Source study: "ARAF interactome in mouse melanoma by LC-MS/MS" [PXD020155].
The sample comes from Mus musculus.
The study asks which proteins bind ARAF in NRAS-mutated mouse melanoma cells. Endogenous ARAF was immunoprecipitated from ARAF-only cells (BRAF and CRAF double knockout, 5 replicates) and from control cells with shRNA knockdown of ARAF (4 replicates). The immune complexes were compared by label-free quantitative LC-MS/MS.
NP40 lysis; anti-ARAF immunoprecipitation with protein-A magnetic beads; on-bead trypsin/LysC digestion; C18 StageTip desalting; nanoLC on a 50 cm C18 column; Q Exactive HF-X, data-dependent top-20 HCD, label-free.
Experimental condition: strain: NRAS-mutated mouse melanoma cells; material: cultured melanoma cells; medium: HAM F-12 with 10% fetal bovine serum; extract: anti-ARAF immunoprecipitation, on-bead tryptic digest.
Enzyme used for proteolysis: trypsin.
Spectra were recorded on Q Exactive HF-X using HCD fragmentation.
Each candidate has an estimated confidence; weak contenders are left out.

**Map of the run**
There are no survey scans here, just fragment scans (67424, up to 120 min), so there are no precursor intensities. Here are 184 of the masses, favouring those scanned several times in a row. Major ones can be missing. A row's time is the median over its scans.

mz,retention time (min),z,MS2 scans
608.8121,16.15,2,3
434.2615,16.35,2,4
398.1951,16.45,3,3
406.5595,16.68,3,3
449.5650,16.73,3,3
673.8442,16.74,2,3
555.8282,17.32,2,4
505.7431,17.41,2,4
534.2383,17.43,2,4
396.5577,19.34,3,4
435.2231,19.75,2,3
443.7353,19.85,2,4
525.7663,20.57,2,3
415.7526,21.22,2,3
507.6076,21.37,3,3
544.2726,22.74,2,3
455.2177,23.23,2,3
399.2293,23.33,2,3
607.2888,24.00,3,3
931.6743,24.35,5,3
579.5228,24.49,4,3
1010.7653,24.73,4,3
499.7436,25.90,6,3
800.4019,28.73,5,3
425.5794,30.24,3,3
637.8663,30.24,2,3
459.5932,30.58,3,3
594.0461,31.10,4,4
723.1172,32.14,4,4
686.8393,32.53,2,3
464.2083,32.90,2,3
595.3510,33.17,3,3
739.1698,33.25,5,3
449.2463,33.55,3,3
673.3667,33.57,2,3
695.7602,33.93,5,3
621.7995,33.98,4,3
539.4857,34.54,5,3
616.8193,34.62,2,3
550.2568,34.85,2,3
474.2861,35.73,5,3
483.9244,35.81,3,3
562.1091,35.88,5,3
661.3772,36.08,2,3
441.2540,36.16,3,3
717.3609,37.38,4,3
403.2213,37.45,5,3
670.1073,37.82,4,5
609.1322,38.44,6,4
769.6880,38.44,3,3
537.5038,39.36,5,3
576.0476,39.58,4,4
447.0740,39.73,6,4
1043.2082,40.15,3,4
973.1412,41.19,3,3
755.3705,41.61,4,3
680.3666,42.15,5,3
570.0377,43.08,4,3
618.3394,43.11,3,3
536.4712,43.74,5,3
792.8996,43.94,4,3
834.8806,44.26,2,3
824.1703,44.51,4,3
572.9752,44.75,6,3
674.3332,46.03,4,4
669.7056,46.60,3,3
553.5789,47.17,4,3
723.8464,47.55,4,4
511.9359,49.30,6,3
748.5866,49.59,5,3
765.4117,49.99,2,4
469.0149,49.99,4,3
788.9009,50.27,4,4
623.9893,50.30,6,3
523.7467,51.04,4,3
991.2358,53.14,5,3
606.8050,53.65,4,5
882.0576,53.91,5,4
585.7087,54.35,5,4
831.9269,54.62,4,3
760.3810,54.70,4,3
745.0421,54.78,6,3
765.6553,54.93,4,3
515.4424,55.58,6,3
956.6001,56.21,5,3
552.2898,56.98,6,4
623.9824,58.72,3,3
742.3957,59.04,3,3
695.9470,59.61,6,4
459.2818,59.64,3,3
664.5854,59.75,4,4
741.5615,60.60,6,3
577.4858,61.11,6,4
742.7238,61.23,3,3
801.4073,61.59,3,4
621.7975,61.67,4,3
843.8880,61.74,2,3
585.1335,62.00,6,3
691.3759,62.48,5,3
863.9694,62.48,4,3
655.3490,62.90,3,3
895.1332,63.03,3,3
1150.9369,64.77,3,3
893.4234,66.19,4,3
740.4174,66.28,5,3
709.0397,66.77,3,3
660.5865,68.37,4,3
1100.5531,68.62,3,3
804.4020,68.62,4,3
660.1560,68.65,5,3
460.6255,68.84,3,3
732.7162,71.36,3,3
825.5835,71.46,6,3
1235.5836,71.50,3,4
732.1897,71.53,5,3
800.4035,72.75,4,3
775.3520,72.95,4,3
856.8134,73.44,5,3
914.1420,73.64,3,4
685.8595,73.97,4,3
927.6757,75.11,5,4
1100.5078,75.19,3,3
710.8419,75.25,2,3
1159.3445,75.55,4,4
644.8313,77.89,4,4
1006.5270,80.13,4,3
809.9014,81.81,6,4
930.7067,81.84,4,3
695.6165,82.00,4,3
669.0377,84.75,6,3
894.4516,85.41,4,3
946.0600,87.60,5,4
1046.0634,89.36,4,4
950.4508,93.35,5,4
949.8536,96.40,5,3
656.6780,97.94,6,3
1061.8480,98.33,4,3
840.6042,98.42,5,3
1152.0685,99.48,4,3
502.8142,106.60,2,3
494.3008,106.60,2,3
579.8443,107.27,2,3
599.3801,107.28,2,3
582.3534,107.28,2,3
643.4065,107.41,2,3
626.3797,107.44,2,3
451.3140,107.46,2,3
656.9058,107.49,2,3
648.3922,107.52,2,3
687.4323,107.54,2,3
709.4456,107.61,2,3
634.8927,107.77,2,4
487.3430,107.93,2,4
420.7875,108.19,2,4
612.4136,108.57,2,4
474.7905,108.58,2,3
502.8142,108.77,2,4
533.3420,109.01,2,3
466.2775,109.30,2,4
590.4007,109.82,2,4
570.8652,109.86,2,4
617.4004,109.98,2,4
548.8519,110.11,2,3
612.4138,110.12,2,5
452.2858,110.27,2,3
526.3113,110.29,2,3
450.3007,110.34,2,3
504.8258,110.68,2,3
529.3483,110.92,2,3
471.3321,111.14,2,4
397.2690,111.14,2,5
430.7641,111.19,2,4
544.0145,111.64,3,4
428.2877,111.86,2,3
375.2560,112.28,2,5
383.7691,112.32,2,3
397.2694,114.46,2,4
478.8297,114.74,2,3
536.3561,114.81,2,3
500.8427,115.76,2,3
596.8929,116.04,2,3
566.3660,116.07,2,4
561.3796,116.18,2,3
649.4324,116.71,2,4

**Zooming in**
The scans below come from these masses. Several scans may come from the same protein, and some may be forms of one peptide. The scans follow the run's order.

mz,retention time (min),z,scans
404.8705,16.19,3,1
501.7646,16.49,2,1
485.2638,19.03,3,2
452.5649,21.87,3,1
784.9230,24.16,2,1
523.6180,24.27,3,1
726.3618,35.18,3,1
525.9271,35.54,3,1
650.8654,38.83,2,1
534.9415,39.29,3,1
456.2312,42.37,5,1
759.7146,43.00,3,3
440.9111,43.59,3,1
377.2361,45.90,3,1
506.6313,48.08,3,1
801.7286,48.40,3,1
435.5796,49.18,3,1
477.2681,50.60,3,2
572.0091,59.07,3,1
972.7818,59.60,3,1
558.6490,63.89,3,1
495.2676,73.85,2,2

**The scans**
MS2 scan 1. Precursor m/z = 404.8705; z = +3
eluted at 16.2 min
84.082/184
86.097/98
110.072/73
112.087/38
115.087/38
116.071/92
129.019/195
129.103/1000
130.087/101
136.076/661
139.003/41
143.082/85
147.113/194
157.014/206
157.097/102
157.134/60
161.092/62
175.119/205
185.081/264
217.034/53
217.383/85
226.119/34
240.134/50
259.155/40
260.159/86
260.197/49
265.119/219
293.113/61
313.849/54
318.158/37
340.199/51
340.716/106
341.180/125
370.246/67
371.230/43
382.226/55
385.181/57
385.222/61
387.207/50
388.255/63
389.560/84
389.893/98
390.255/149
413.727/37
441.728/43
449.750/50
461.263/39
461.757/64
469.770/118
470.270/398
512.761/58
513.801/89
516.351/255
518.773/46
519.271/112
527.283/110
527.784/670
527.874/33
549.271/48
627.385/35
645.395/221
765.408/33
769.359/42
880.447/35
Fragment annotation: 84.082 (immonium K-NH3) | 86.097 (immonium L/I) | 110.072 (immonium H) | 129.103 (y(1)-H2O) | 130.087 (y(1)-NH3) | 147.113 (y(1)) | 161.092 (a(2)) | 385.181 (y(6)++) | 441.728 (y(7)++) | 512.761 (y(9)++) | 769.359 (y(6))
Candidate peptides: {"STAALHQENNK": "high"}

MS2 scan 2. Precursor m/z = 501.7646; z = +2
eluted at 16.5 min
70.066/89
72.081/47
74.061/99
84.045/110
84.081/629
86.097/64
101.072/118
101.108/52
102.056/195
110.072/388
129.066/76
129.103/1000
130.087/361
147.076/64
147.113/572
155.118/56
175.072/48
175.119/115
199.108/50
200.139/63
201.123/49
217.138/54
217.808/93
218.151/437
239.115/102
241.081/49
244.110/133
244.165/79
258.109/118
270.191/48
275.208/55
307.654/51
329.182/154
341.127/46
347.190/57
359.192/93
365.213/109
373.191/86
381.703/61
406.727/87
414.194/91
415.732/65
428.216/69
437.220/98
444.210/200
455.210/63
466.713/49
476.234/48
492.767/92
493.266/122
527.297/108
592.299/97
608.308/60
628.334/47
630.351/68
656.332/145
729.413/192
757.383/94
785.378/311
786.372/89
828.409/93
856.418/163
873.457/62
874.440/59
Fragment annotation: 84.045 (immonium E-H2O) | 84.081 (immonium K-NH3) | 86.097 (immonium L/I) | 101.072 (immonium Q) | 101.108 (immonium K) | 102.056 (immonium E) | 129.103 (y(1)-H2O) | 130.087 (y(1)-NH3) | 147.113 (y(1)) | 200.139 (y(2)-H2O) | 201.123 (y(2)-NH3) | 218.151 (y(2)) | 270.191 (b(2)) | 329.182 (y(3)-H2O) | 347.190 (y(3)) | 476.234 (y(4)) | 492.767 (prec-H2O++) | 527.297 (b(4)) | 656.332 (b(5)) | 757.383 (a(6)) | 785.378 (b(6)) | 828.409 (y(7)-H2O) | 856.418 (b(7))
Candidate peptides: {"RLQEEEAK": "very high"}

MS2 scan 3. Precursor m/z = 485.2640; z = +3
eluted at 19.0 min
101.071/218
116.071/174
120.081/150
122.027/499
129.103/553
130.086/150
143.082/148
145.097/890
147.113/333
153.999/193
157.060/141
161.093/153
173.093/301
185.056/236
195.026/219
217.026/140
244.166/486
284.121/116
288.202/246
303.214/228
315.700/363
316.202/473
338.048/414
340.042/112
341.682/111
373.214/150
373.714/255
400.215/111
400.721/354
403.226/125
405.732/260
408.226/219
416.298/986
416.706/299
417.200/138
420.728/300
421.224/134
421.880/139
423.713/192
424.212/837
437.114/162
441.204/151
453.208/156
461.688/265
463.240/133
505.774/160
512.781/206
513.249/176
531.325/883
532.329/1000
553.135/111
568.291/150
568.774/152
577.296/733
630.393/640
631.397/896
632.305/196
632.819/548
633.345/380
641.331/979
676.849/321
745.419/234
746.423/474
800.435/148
Compared with scan 1, this peptide measures about 241.18 Da heavier. The peaks in common include scan 1's y(1). Moved by the same mass, divided by the ion's charge: that scan's y(6)++ to 505.774 (y(8)++ here), y(9)++ to 633.345 (y(11)++ here).
Fragment annotation: 101.071 (immonium Q) | 129.103 (y(1)-H2O) | 130.086 (y(1)-NH3) | 147.113 (y(1)) | 161.093 (a(2)) | 373.214 (y(6)++) | 505.774 (y(8)++) | 633.345 (y(11)++) | 745.419 (y(6))
Candidate peptides: {"STAALHQENNKIK": "high"}

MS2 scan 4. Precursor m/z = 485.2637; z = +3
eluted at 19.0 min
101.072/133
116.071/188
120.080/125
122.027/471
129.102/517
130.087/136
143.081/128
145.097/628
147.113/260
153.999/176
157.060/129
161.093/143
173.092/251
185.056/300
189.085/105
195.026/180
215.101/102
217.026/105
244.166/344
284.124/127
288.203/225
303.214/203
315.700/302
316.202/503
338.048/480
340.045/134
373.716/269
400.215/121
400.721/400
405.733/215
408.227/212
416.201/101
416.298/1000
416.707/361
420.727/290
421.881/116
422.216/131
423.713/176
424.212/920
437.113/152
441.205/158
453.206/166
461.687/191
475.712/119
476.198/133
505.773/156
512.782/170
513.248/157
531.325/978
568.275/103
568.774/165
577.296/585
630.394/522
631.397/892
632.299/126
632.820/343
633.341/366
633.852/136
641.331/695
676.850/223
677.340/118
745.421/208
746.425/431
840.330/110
The same precursor as scan 3 and at about the same time. Recurring here: that scan's y(1), y(6) and y(8)++.
Fragment annotation: 101.072 (immonium Q) | 129.102 (y(1)-H2O) | 130.087 (y(1)-NH3) | 147.113 (y(1)) | 161.093 (a(2)) | 189.085 (b(2)) | 505.773 (y(8)++) | 745.421 (y(6))
Candidate peptides: {"STAALHQENNKIK": "high"}

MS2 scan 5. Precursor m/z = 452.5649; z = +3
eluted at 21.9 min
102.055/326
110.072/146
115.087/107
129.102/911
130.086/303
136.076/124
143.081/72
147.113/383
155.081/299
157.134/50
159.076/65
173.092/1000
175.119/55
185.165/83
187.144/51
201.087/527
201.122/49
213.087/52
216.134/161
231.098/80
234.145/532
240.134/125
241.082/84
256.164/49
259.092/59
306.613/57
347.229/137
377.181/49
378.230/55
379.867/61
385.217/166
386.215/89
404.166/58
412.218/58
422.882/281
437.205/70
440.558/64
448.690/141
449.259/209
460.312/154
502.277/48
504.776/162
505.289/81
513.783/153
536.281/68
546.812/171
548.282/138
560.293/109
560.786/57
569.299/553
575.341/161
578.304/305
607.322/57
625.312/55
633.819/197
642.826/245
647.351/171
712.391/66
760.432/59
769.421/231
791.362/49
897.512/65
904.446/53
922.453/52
Fragment annotation: 102.055 (immonium E) | 110.072 (immonium H) | 129.102 (y(1)-H2O) | 130.086 (y(1)-NH3) | 147.113 (y(1)) | 173.092 (a(2)) | 201.087 (b(2)) | 201.122 (int LS) | 216.134 (y(2)-H2O) | 231.098 (int EE-CO) | 234.145 (y(2)) | 241.082 (int EE-H2O) | 259.092 (int EE) | 347.229 (y(3)) | 385.217 (y(7)++) | 448.690 (b(8)++) | 449.259 (y(8)++) | 460.312 (y(4)) | 504.776 (y(9)-H2O++) | 513.783 (y(9)++) | 569.299 (y(10)-H2O++) | 575.341 (y(5)) | 578.304 (y(10)++) | 633.819 (y(11)-H2O++) | 642.826 (y(11)++) | 769.421 (y(7)) | 897.512 (y(8))
Candidate peptides: {"AEEEKGHDLLSK": "very high"}
Probable second peptide in the scan: AAIVYHTK, 2+, precursor 451.76. Ions: 143.081 (b(2)) | 256.164 (b(3)) | 548.282 (y(4)) | 647.351 (y(5)) | 760.432 (y(6))

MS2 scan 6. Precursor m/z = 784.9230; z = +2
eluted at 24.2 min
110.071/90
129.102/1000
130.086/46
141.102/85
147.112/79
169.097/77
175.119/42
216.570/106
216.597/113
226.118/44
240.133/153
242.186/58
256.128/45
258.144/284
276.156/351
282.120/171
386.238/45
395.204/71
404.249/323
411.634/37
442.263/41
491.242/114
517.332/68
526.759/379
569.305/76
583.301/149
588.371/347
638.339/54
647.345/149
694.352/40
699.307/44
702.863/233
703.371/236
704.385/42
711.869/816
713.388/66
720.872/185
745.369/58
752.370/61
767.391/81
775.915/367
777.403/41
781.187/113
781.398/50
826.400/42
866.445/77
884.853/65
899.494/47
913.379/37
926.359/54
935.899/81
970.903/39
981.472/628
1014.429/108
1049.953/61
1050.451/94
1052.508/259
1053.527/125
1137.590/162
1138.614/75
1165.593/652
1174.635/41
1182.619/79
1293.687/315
Fragment annotation: 110.071 (immonium H) | 129.102 (y(1)-H2O) | 130.086 (y(1)-NH3) | 147.112 (y(1)) | 242.186 (int LK) | 258.144 (y(2)-H2O) | 276.156 (y(2)) | 282.120 (b(3)) | 386.238 (y(3)-H2O) | 395.204 (b(4)) | 404.249 (y(3)) | 442.263 (int ALKE) | 491.242 (b(9)++) | 517.332 (y(4)) | 526.759 (b(10)++) | 583.301 (b(11)++) | 588.371 (y(5)) | 638.339 (b(6)) | 647.345 (b(12)++) | 702.863 (b(13)-H2O++) | 704.385 (y(12)-NH3++) | 711.869 (b(13)++) | 775.915 (prec-H2O++) | 866.445 (b(8)) | 981.472 (b(9)) | 1052.508 (b(10)) | 1165.593 (b(11)) | 1174.635 (y(10)) | 1293.687 (b(12))
Candidate peptides: {"SGHLSREVDALKEK": "very high"}

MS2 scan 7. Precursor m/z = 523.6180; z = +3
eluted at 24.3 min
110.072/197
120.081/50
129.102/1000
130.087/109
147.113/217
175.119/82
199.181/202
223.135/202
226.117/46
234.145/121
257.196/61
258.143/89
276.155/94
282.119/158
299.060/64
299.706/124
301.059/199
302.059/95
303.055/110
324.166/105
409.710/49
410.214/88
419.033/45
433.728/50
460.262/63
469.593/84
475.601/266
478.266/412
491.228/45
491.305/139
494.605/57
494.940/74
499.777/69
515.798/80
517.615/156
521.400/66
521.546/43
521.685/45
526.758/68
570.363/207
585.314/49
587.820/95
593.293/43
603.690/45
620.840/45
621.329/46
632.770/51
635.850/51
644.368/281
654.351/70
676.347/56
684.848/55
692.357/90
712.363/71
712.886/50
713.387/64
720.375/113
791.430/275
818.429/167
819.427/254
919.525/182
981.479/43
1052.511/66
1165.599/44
Same neutral mass as scan 6, in a different charge state and at about the same time. Recurring here: scan 6's b(3), b(9), b(10), b(10)++, b(11), y(1) and y(2).
Fragment annotation: 110.072 (immonium H) | 129.102 (y(1)-H2O) | 130.087 (y(1)-NH3) | 147.113 (y(1)) | 258.143 (y(2)-H2O) | 276.155 (y(2)) | 282.119 (b(3)) | 433.728 (b(8)++) | 475.601 (y(12)+++) | 494.605 (y(13)+++) | 494.940 (y(13)+++ 13C) | 517.615 (prec-H2O+++) | 526.758 (b(10)++) | 570.363 (y(5)-H2O) | 587.820 (y(10)++) | 635.850 (y(11)-NH3++) | 644.368 (y(11)++) | 712.886 (y(12)++) | 713.387 (y(12)++ 13C) | 981.479 (b(9)) | 1052.511 (b(10)) | 1165.599 (b(11))
Candidate peptides: {"SGHLSREVDALKEK": "very high"}
Probable second peptide in the scan: KKVVDPFSK, 2+, precursor 524.31. Ions: 234.145 (y(2)) | 257.196 (b(2)) | 478.266 (y(4)) | 593.293 (y(5)) | 692.357 (y(6)) | 791.430 (y(7)) | 919.525 (y(8))

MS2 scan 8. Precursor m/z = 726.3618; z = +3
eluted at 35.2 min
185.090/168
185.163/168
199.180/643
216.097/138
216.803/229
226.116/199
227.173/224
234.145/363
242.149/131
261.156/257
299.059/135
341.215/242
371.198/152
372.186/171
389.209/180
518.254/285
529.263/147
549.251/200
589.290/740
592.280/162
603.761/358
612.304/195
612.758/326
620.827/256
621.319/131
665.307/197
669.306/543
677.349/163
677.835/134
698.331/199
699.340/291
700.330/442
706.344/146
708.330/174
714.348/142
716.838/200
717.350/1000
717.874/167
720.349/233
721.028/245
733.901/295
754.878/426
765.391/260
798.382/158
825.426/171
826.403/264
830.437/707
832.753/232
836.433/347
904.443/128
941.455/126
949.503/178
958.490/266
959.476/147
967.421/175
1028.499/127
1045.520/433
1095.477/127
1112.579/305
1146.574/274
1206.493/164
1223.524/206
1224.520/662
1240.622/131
Fragment annotation: 261.156 (y(2)) | 372.186 (y(3)-NH3) | 389.209 (y(3)) | 518.254 (y(4)) | 589.290 (y(5)) | 665.307 (b(12)-H2O++) | 698.331 (b(6)-NH3) | 699.340 (y(6)-H2O) | 700.330 (y(6)-NH3) | 717.350 (y(6)) | 720.349 (prec-H2O+++) | 830.437 (y(7)) | 941.455 (y(8)-NH3) | 958.490 (y(8)) | 1028.499 (y(9)-NH3) | 1045.520 (y(9)) | 1146.574 (y(10))
Candidate peptides: {"QTEDKLQSTTSQLQAEQNK": "very high"}

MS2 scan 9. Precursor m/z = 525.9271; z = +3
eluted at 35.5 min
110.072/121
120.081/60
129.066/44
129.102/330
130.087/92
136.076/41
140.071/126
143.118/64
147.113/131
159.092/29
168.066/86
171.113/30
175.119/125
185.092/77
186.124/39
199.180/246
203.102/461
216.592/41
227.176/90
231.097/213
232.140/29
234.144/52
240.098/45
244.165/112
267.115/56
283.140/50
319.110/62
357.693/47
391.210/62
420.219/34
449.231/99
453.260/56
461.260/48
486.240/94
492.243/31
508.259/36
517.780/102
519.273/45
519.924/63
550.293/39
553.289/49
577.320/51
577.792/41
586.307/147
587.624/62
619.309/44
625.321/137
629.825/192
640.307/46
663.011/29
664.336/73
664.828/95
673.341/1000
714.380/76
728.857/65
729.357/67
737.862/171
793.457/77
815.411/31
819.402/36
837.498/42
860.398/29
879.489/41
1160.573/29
Fragment annotation: 110.072 (immonium H) | 120.081 (immonium F) | 159.092 (immonium W) | 175.119 (y(1)) | 203.102 (a(2)) | 231.097 (b(2)) | 420.219 (y(9)+++) | 449.231 (y(10)+++) | 453.260 (y(6)++) | 461.260 (y(3)-NH3) | 492.243 (y(11)+++) | 517.780 (y(7)++) | 519.924 (prec-H2O+++) | 577.792 (y(8)-NH3++) | 586.307 (y(8)++) | 629.825 (y(9)++) | 664.336 (y(10)-H2O++) | 664.828 (y(10)-NH3++) | 673.341 (y(10)++) | 728.857 (y(11)-H2O++) | 729.357 (y(11)-H2O++ 13C) | 737.862 (y(11)++)
Candidate peptides: {"TESSHEQWLFRR": "very high"}

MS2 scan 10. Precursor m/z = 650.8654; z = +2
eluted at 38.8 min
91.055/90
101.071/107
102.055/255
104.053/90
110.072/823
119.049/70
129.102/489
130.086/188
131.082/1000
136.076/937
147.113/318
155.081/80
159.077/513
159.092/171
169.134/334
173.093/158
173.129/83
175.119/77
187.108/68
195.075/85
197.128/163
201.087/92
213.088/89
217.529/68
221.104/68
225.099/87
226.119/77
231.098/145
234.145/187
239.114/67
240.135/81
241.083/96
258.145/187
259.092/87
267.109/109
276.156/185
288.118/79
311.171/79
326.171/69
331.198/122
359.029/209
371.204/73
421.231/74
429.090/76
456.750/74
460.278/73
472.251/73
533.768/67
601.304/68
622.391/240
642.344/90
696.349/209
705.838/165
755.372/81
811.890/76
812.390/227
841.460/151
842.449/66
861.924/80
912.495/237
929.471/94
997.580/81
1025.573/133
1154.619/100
Fragment annotation: 101.071 (immonium Q) | 102.055 (immonium E) | 129.102 (y(1)-H2O) | 130.086 (y(1)-NH3) | 147.113 (y(1)) | 258.145 (y(2)-H2O) | 276.156 (y(2)) | 421.231 (b(7)++) | 456.750 (b(8)++) | 460.278 (y(4)) | 841.460 (b(7)) | 912.495 (b(8)) | 997.580 (a(9)) | 1025.573 (b(9)) | 1154.619 (b(10))
Candidate peptides: {"NRLQSLEAIEK": "high"}
Probable second peptide in the scan: SAEETGDARPETAMDHEHMTAAYPVEHSQLETHSK, 6+, precursor 649.62. Ions: 159.077 (b(2)) | 234.145 (y(2)) | 288.118 (b(3)) | 371.204 (y(3)) | 472.251 (y(4)) | 929.471 (y(8))

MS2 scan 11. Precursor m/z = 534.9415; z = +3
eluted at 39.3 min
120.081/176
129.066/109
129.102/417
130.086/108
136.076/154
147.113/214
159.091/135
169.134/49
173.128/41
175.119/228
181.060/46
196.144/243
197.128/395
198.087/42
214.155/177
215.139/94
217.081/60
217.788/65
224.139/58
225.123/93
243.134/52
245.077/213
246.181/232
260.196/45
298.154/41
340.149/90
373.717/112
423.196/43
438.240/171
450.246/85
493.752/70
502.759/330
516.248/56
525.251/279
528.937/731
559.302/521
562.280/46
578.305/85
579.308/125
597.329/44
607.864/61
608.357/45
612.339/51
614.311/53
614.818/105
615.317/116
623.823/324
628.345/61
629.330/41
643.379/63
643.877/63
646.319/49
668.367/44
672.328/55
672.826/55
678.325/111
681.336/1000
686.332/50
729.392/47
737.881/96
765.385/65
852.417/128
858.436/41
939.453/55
Fragment annotation: 175.119 (y(1)) | 214.155 (a(2)) | 215.139 (int EL-CO) | 217.081 (int DE-CO) | 224.139 (b(2)-H2O) | 225.123 (b(2)-NH3) | 243.134 (int EL) | 245.077 (int DE) | 340.149 (b(3)-NH3) | 373.717 (y(6)++) | 438.240 (y(7)++) | 493.752 (y(8)-H2O++) | 502.759 (y(8)++) | 528.937 (prec-H2O+++) | 559.302 (y(9)++) | 614.818 (y(10)-H2O++) | 615.317 (y(10)-H2O++ 13C) | 623.823 (y(10)++) | 672.328 (y(11)-H2O++) | 672.826 (y(11)-NH3++) | 681.336 (y(11)++) | 737.881 (y(12)++) | 858.436 (y(7)-NH3)
Candidate peptides: {"QIDELEETNRSLR": "very high"}

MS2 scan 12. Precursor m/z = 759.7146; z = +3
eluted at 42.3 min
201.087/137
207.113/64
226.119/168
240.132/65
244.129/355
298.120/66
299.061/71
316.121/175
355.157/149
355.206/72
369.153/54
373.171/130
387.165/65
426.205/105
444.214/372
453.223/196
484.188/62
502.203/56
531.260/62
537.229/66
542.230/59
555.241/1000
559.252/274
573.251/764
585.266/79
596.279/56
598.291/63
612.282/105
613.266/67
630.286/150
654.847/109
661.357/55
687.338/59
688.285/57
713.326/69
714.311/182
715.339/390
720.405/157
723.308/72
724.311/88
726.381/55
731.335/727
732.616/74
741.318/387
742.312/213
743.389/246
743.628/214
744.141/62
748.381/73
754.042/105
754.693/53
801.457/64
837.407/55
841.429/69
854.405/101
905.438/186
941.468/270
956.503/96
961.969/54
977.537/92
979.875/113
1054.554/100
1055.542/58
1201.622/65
Fragment annotation: 207.113 (a(2)) | 355.206 (y(3)) | 726.381 (y(6)) | 754.042 (prec-NH3+++) | 837.407 (y(7)-NH3) | 941.468 (y(8)) | 961.969 (b(16)++) | 1054.554 (y(9)) | 1201.622 (y(10))
Candidate peptides: {"YANERDKAQFLSQELEHAK": "high"}

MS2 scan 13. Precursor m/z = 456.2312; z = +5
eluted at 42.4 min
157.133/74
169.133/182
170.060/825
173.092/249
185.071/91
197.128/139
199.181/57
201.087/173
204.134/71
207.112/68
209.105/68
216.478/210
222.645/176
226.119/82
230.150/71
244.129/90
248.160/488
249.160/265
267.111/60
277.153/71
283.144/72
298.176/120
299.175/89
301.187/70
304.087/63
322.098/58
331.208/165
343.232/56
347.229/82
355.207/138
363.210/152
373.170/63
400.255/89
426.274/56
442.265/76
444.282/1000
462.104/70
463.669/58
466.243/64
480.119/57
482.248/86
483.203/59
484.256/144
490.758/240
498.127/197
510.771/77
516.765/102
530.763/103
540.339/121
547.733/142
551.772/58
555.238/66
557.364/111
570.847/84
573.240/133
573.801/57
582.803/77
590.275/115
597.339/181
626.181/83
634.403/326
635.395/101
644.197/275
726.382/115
Fragment annotation: 207.112 (a(2)) | 299.175 (y(5)++) | 355.207 (y(3)) | 466.243 (y(4)-H2O) | 484.256 (y(4)) | 597.339 (y(5)) | 726.382 (y(6))
Candidate peptides: {"YANERDKAQFLSQELEHAK": "low"}

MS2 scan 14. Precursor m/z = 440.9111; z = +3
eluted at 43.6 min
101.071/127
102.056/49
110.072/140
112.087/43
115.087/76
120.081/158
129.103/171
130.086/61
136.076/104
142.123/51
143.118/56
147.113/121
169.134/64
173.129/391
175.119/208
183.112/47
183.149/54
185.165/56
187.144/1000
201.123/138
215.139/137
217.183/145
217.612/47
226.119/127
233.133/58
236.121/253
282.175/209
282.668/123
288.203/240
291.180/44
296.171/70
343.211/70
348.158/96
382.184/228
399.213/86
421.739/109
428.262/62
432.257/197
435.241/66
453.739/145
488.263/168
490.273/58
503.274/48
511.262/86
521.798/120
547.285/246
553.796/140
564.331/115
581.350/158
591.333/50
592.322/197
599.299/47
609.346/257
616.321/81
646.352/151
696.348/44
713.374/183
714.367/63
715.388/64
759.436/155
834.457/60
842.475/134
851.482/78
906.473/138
Fragment annotation: 102.056 (immonium E) | 112.087 (immonium R-NH3) | 129.103 (y(1)-H2O) | 130.086 (y(1)-NH3) | 147.113 (y(1)) | 187.144 (a(2)) | 215.139 (b(2)) | 348.158 (int TVM(ox)) | 421.739 (y(7)-CH4SO++) | 432.257 (y(3)) | 435.241 (prec-NH3+++) | 453.739 (y(7)++) | 503.274 (y(8)++) | 521.798 (y(9)-CH4SO++) | 547.285 (y(4)) | 553.796 (y(9)++) | 646.352 (y(5)) | 759.436 (y(6)) | 842.475 (y(7)-CH4SO) | 906.473 (y(7))
Candidate peptides: {"TLTVM(ox)LVDERK": "very high"}

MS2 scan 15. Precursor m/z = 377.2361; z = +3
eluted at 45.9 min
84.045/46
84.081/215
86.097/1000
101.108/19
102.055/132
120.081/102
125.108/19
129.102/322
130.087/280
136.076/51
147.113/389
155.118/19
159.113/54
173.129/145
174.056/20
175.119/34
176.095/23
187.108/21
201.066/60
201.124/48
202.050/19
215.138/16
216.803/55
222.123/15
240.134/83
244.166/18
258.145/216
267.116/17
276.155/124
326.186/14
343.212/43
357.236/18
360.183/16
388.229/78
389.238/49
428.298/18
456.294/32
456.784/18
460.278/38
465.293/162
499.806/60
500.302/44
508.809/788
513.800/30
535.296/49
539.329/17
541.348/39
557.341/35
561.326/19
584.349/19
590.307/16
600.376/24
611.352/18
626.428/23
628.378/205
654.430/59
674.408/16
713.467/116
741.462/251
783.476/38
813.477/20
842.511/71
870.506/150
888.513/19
Fragment annotation: 84.045 (immonium E-H2O) | 84.081 (immonium K-NH3) | 86.097 (immonium L/I) | 101.108 (immonium K) | 102.055 (immonium E) | 129.102 (y(1)-H2O) | 130.087 (y(1)-NH3) | 147.113 (y(1)) | 159.113 (int SV-CO) | 173.129 (a(2)) | 187.108 (int SV) | 201.124 (b(2)) | 215.138 (int IT) | 258.145 (y(2)-H2O) | 276.155 (y(2)) | 343.212 (int SVR) | 389.238 (y(3)) | 428.298 (a(4)) | 456.294 (b(4)) | 456.784 (y(8)-NH3++) | 460.278 (y(4)) | 465.293 (y(8)++) | 499.806 (y(9)-H2O++) | 508.809 (y(9)++) | 561.326 (y(5)) | 674.408 (y(6)) | 713.467 (a(7)) | 741.462 (b(7)) | 813.477 (y(7)-NH3)
Candidate peptides: {"LSVRITALEK": "very high"}

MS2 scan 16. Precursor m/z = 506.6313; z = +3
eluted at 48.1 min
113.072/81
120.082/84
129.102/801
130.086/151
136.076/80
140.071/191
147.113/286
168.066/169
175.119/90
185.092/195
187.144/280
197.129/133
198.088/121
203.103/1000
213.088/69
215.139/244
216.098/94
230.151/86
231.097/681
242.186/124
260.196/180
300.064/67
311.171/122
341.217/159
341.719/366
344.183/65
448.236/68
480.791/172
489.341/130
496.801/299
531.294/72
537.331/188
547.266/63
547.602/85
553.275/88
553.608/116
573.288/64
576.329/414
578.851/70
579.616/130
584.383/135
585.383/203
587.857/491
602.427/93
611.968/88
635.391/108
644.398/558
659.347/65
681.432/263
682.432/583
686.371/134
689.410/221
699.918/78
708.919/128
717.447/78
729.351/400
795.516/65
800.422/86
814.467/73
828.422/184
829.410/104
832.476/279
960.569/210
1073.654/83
Fragment annotation: 129.102 (y(1)-H2O) | 130.086 (y(1)-NH3) | 147.113 (y(1)) | 187.144 (int IT-CO) | 197.129 (int IT-H2O) | 203.103 (a(2)) | 213.088 (b(2)-H2O) | 215.139 (int IT) | 230.151 (int TK) | 231.097 (b(2)) | 242.186 (y(2)-H2O) | 260.196 (y(2)) | 344.183 (b(3)) | 480.791 (y(8)++) | 489.341 (y(4)) | 537.331 (y(9)++) | 578.851 (y(10)-H2O++) | 587.857 (y(10)++) | 602.427 (y(5)) | 635.391 (y(11)-H2O++) | 644.398 (y(11)++) | 699.918 (y(12)-H2O++) | 708.919 (y(12)++) | 717.447 (y(6)) | 814.467 (y(7)-H2O) | 832.476 (y(7)) | 960.569 (y(8)) | 1073.654 (y(9))
Candidate peptides: {"TEITLKDDLTKLK": "very high"}
Probable second peptide in the scan: REELSNVLAAMRK, 3+, precursor 506.28. Ions: 576.329 (y(5)) | 689.410 (y(6)) | 729.351 (b(6)) | 828.422 (b(7))

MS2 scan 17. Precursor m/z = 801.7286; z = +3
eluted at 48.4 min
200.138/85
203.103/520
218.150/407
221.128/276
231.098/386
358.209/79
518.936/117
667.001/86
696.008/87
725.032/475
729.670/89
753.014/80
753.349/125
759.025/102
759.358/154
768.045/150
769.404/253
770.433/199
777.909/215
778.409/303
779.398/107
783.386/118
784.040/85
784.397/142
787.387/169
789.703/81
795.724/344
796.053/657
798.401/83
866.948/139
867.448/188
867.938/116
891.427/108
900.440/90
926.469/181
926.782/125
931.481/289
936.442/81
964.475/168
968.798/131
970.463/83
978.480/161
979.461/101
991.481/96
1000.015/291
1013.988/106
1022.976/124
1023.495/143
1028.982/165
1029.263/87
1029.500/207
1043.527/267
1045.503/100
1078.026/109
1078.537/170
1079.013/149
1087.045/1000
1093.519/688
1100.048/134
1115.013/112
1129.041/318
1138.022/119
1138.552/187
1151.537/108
Against scan 9, the neutral mass is about 827.40 Da heavier. The peaks in common include that scan's b(2). Moved by the same mass, divided by the ion's charge: scan 9's y(7)++ to 931.481 (y(14)++ here), y(8)++ to 1000.015 (y(15)++ here), y(9)++ to 1043.527 (y(16)++ here), y(10)++ to 1087.045 (y(17)++ here), y(10)+++ to 725.032 (y(17)+++ here).
Fragment annotation: 200.138 (y(2)-H2O) | 203.103 (a(2)) | 218.150 (y(2)) | 231.098 (b(2)) | 725.032 (y(17)+++) | 768.045 (y(18)+++) | 795.724 (prec-H2O+++) | 796.053 (prec-NH3+++) | 931.481 (y(14)++) | 964.475 (b(15)++) | 1000.015 (y(15)++) | 1043.527 (y(16)++) | 1078.537 (y(17)-NH3++) | 1087.045 (y(17)++) | 1093.519 (b(17)++) | 1129.041 (b(18)++)
Candidate peptides: {"TESSHEQWLFRRLQEEEAK": "very high"}

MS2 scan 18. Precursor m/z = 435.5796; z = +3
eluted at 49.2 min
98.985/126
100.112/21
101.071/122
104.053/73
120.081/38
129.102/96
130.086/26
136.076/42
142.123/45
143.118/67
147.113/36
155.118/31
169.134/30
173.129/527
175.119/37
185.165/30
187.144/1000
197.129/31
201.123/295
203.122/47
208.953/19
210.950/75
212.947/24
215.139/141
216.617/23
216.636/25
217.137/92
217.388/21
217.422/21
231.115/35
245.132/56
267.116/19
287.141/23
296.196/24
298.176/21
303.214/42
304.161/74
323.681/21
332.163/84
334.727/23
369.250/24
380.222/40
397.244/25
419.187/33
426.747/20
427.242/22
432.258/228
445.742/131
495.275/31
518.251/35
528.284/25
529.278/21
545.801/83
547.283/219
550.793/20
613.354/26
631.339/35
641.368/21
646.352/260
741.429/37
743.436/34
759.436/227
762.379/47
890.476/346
Relative to scan 14, this peptide measures about 15.99 Da lighter. Recurring here: scan 14's b(2), y(1), y(3), y(4), y(5) and y(6). Moved by the same mass, divided by the ion's charge: scan 14's y(7) to 890.476, y(7)++ to 445.742, y(8)++ to 495.275, y(9)++ to 545.801.
Fragment annotation: 104.053 (immonium M) | 129.102 (y(1)-H2O) | 130.086 (y(1)-NH3) | 147.113 (y(1)) | 173.129 (int TV-CO) | 187.144 (a(2)) | 197.129 (b(2)-H2O) | 201.123 (int TV) | 203.122 (int VM-CO) | 215.139 (b(2)) | 217.137 (int ML-CO) | 231.115 (int VM) | 245.132 (int ML) | 298.176 (b(3)-H2O) | 303.214 (y(2)) | 323.681 (y(5)++) | 332.163 (int TVM) | 380.222 (y(6)++) | 397.244 (b(4)-H2O) | 432.258 (y(3)) | 445.742 (y(7)++) | 495.275 (y(8)++) | 528.284 (b(5)-H2O) | 529.278 (y(4)-H2O) | 545.801 (y(9)++) | 547.283 (y(4)) | 641.368 (b(6)-H2O) | 646.352 (y(5)) | 741.429 (y(6)-H2O) | 759.436 (y(6)) | 890.476 (y(7))
Candidate peptides: {"TLTVMLVDERK": "very high"}

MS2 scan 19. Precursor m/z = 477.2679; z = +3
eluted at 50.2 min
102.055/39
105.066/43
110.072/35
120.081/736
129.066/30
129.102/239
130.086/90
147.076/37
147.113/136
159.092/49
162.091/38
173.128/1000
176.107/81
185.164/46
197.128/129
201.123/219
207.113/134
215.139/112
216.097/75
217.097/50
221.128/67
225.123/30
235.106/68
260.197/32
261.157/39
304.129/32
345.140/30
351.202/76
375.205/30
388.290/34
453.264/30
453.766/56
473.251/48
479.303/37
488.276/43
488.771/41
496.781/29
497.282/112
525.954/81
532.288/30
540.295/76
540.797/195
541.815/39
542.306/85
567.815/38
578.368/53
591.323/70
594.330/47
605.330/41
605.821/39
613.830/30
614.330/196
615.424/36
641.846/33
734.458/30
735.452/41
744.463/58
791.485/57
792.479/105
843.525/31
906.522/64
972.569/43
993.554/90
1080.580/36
Fragment annotation: 102.055 (a(1)) | 129.102 (y(1)-H2O) | 130.086 (y(1)-NH3) | 147.113 (y(1)) | 215.139 (a(2)) | 225.123 (b(2)-H2O) | 260.197 (y(2)) | 388.290 (y(3)) | 541.815 (y(9)-H2O++) | 542.306 (y(9)-NH3++) | 594.330 (y(10)++) | 615.424 (y(5)) | 744.463 (y(6)) | 843.525 (y(7)) | 972.569 (y(8))
Candidate peptides: {"ELSQEVENLKLK": "high"}

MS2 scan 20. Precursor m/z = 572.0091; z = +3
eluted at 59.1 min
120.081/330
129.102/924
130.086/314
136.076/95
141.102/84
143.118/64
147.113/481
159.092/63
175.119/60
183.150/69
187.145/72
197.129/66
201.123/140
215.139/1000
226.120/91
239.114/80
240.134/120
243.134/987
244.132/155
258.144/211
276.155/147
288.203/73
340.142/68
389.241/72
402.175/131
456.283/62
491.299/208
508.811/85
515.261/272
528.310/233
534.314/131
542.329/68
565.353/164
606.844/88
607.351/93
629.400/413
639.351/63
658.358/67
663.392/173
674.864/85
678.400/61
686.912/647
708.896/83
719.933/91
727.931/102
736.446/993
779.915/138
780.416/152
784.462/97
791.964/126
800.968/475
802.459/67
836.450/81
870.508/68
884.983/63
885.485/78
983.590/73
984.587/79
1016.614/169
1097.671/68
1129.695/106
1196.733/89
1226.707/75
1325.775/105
Compared with scan 15, this peptide measures about 584.32 Da heavier. The peaks in common include that scan's y(1), y(2), y(3) and y(9)++. Moved by the same mass: scan 15's b(7) to 1325.775 (b(12) here).
Fragment annotation: 129.102 (y(1)-H2O) | 130.086 (y(1)-NH3) | 147.113 (y(1)) | 201.123 (int LS) | 215.139 (a(2)) | 243.134 (b(2)) | 258.144 (y(2)-H2O) | 276.155 (y(2)) | 389.241 (y(3)) | 456.283 (y(8)-H2O++) | 491.299 (y(13)+++) | 508.811 (y(9)++) | 534.314 (y(14)+++) | 565.353 (y(10)++) | 629.400 (y(11)++) | 663.392 (b(12)++) | 678.400 (y(12)-NH3++) | 686.912 (y(12)++) | 719.933 (b(13)++) | 727.931 (y(13)-NH3++) | 736.446 (y(13)++) | 784.462 (b(14)++) | 791.964 (y(14)-H2O++) | 800.968 (y(14)++) | 1016.614 (y(9)) | 1129.695 (y(10)) | 1325.775 (b(12))
Candidate peptides: {"LEVDKLSVRITALEK": "very high"}

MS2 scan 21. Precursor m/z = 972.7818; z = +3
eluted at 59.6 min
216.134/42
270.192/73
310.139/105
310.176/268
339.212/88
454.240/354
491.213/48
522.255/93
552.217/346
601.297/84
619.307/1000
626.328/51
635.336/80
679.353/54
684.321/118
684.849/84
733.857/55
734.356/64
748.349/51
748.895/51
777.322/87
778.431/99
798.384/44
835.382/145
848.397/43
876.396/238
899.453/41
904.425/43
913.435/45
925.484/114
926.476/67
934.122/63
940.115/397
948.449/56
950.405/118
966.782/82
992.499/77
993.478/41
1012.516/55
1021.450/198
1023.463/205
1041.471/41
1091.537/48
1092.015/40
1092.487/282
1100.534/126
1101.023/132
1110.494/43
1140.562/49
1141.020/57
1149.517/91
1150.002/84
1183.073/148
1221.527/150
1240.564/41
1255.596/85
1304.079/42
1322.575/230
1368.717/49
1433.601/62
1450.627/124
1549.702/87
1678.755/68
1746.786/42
Fragment annotation: 216.134 (int SK) | 270.192 (b(2)) | 310.139 (int PPD) | 310.176 (y(2)) | 339.212 (b(3)-H3PO4) | 454.240 (b(4)-H3PO4) | 522.255 (y(4)) | 552.217 (b(4)) | 601.297 (y(5)-H2O) | 619.307 (y(5)) | 635.336 (b(11)-H3PO4++) | 679.353 (b(6)-H3PO4) | 684.321 (b(11)++) | 733.857 (b(12)++) | 734.356 (b(12)++ 13C) | 748.349 (y(6)) | 748.895 (b(13)-H3PO4++) | 777.322 (b(6)) | 835.382 (y(7)) | 848.397 (b(14)++) | 876.396 (b(7)) | 899.453 (b(16)-H3PO4++) | 904.425 (b(15)-NH3++) | 925.484 (b(8)-H3PO4) | 940.115 (prec-H3PO4+++) | 948.449 (b(16)++) | 950.405 (y(8)) | 966.782 (prec-H2O+++) | 992.499 (b(18)-H3PO4++) | 1012.516 (b(9)-H3PO4) | 1021.450 (y(9)) | 1023.463 (b(8)) | 1041.471 (b(18)++) | 1092.487 (y(10)) | 1100.534 (b(20)-H3PO4++) | 1110.494 (b(9)) | 1149.517 (b(20)++) | 1183.073 (y(21)++) | 1221.527 (y(11)) | 1240.564 (y(22)++) | 1304.079 (b(23)++) | 1322.575 (y(12)) | 1368.717 (b(12)-H3PO4) | 1433.601 (y(13)-NH3) | 1450.627 (y(13)) | 1549.702 (y(14)) | 1678.755 (y(15))
Candidate peptides: {"RIS(ph)DPQVFSKEVQTEAADSEPPDYK": "very high"}

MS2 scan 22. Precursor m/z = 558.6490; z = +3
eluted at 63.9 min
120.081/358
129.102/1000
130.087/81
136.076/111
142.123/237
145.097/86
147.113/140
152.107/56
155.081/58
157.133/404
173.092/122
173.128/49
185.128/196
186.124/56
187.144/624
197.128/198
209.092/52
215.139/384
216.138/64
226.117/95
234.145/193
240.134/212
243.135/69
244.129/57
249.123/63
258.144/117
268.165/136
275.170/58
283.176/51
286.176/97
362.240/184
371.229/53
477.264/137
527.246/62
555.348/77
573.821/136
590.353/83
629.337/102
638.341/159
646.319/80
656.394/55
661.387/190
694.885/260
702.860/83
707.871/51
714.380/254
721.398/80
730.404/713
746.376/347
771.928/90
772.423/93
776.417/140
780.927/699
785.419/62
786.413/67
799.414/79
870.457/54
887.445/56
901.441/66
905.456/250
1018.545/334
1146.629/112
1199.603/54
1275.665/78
Fragment annotation: 129.102 (y(1)-H2O) | 130.087 (y(1)-NH3) | 145.097 (int TA-CO) | 147.113 (y(1)) | 155.081 (int TA-H2O) | 157.133 (int AL-CO) | 173.092 (int TA) | 185.128 (int AL) | 187.144 (a(2)) | 197.128 (b(2)-H2O) | 215.139 (b(2)) | 234.145 (y(2)) | 240.134 (int EK-H2O) | 243.135 (int LE) | 244.129 (int DK) | 258.144 (int EK) | 268.165 (b(3)-H2O) | 286.176 (b(3)) | 362.240 (y(3)) | 371.229 (int LEK) | 477.264 (y(4)) | 573.821 (y(10)++) | 590.353 (y(5)) | 629.337 (y(11)-H2O++) | 638.341 (y(11)++) | 656.394 (b(6)) | 661.387 (y(6)) | 694.885 (y(12)++) | 721.398 (y(13)-H2O++) | 730.404 (y(13)++) | 771.928 (y(14)-H2O++) | 772.423 (y(14)-H2O++ 13C) | 776.417 (y(7)) | 780.927 (y(14)++) | 887.445 (y(8)-H2O) | 905.456 (y(8)) | 1018.545 (y(9)) | 1146.629 (y(10))
Candidate peptides: {"ITALEKLEDALDKSK": "very high"}

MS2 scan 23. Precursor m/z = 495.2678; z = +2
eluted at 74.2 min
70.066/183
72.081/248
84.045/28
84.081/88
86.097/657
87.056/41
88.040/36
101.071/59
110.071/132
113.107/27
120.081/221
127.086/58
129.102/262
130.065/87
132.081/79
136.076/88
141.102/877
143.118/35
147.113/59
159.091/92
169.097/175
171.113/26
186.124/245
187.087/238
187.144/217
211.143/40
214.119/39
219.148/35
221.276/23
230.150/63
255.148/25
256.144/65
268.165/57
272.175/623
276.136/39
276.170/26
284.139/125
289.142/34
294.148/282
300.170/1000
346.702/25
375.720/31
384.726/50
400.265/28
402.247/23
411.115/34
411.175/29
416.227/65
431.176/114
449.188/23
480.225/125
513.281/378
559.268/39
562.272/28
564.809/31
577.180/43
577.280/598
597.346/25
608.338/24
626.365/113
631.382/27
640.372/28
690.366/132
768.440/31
Fragment annotation: 70.066 (immonium P) | 84.081 (immonium K-NH3) | 86.097 (immonium L/I) | 129.102 (y(1)-H2O) | 147.113 (y(1)) | 159.091 (immonium W) | 211.143 (int IP) | 230.150 (y(2)-CH4SO) | 256.144 (int PW-CO) | 272.175 (a(2)) | 276.136 (y(2)-H2O) | 284.139 (int PW) | 289.142 (y(4)++) | 294.148 (y(2)) | 300.170 (b(2)) | 416.227 (y(3)-CH4SO) | 431.176 (int PWM(ox)) | 480.225 (y(3)) | 513.281 (y(4)-CH4SO) | 559.268 (y(4)-H2O) | 577.280 (y(4)) | 626.365 (y(5)-CH4SO) | 690.366 (y(5))
Candidate peptides: {"LWIPWM(ox)K": "very high"}

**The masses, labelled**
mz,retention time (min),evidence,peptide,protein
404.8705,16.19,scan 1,STAALHQENNK,Filip1l
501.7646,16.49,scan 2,RLQEEEAK,Filip1l
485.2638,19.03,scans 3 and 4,STAALHQENNKIK,Filip1l
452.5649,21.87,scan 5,AEEEKGHDLLSK,Filip1l
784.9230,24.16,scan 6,SGHLSREVDALKEK,Filip1l
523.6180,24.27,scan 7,SGHLSREVDALKEK,Filip1l
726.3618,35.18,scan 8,QTEDKLQSTTSQLQAEQNK,Filip1l
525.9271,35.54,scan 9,TESSHEQWLFRR,Filip1l
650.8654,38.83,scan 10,NRLQSLEAIEK,Filip1l
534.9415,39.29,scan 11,QIDELEETNRSLR,Filip1l
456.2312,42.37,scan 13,YANERDKAQFLSQELEHAK (uncertain),"Filip1l, if the peptide is right"
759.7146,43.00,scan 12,YANERDKAQFLSQELEHAK,Filip1l
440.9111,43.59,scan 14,TLTVM(ox)LVDERK,Filip1l
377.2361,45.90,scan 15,LSVRITALEK,Filip1l
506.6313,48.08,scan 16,TEITLKDDLTKLK,Filip1l
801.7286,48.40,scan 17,TESSHEQWLFRRLQEEEAK,Filip1l
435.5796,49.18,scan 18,TLTVMLVDERK,Filip1l
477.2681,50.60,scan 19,ELSQEVENLKLK,Filip1l
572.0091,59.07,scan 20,LEVDKLSVRITALEK,Filip1l
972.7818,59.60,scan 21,RIS(ph)DPQVFSKEVQTEAADSEPPDYK,Filip1l
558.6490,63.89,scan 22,ITALEKLEDALDKSK,Filip1l
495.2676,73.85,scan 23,LWIPWM(ox)K,Filip1l

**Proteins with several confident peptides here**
- Scans 1, 2, 3, 4, 5, 6, 7, 8, 9, 10, 11, 12, 14, 15, 16, 17, 18, 19, 20, 21, 22 and 23: 19 peptides of Filamin A-interacting protein 1-like (Filip1l, Q6P6L0). These scans cover residues 331-343, 413-436, 480-503, 511-529, 571-582, 588-598, 612-636, 661-679, 691-723, 787-811 and 859-865 of its 1131 residues. Scan 13 may belong here too.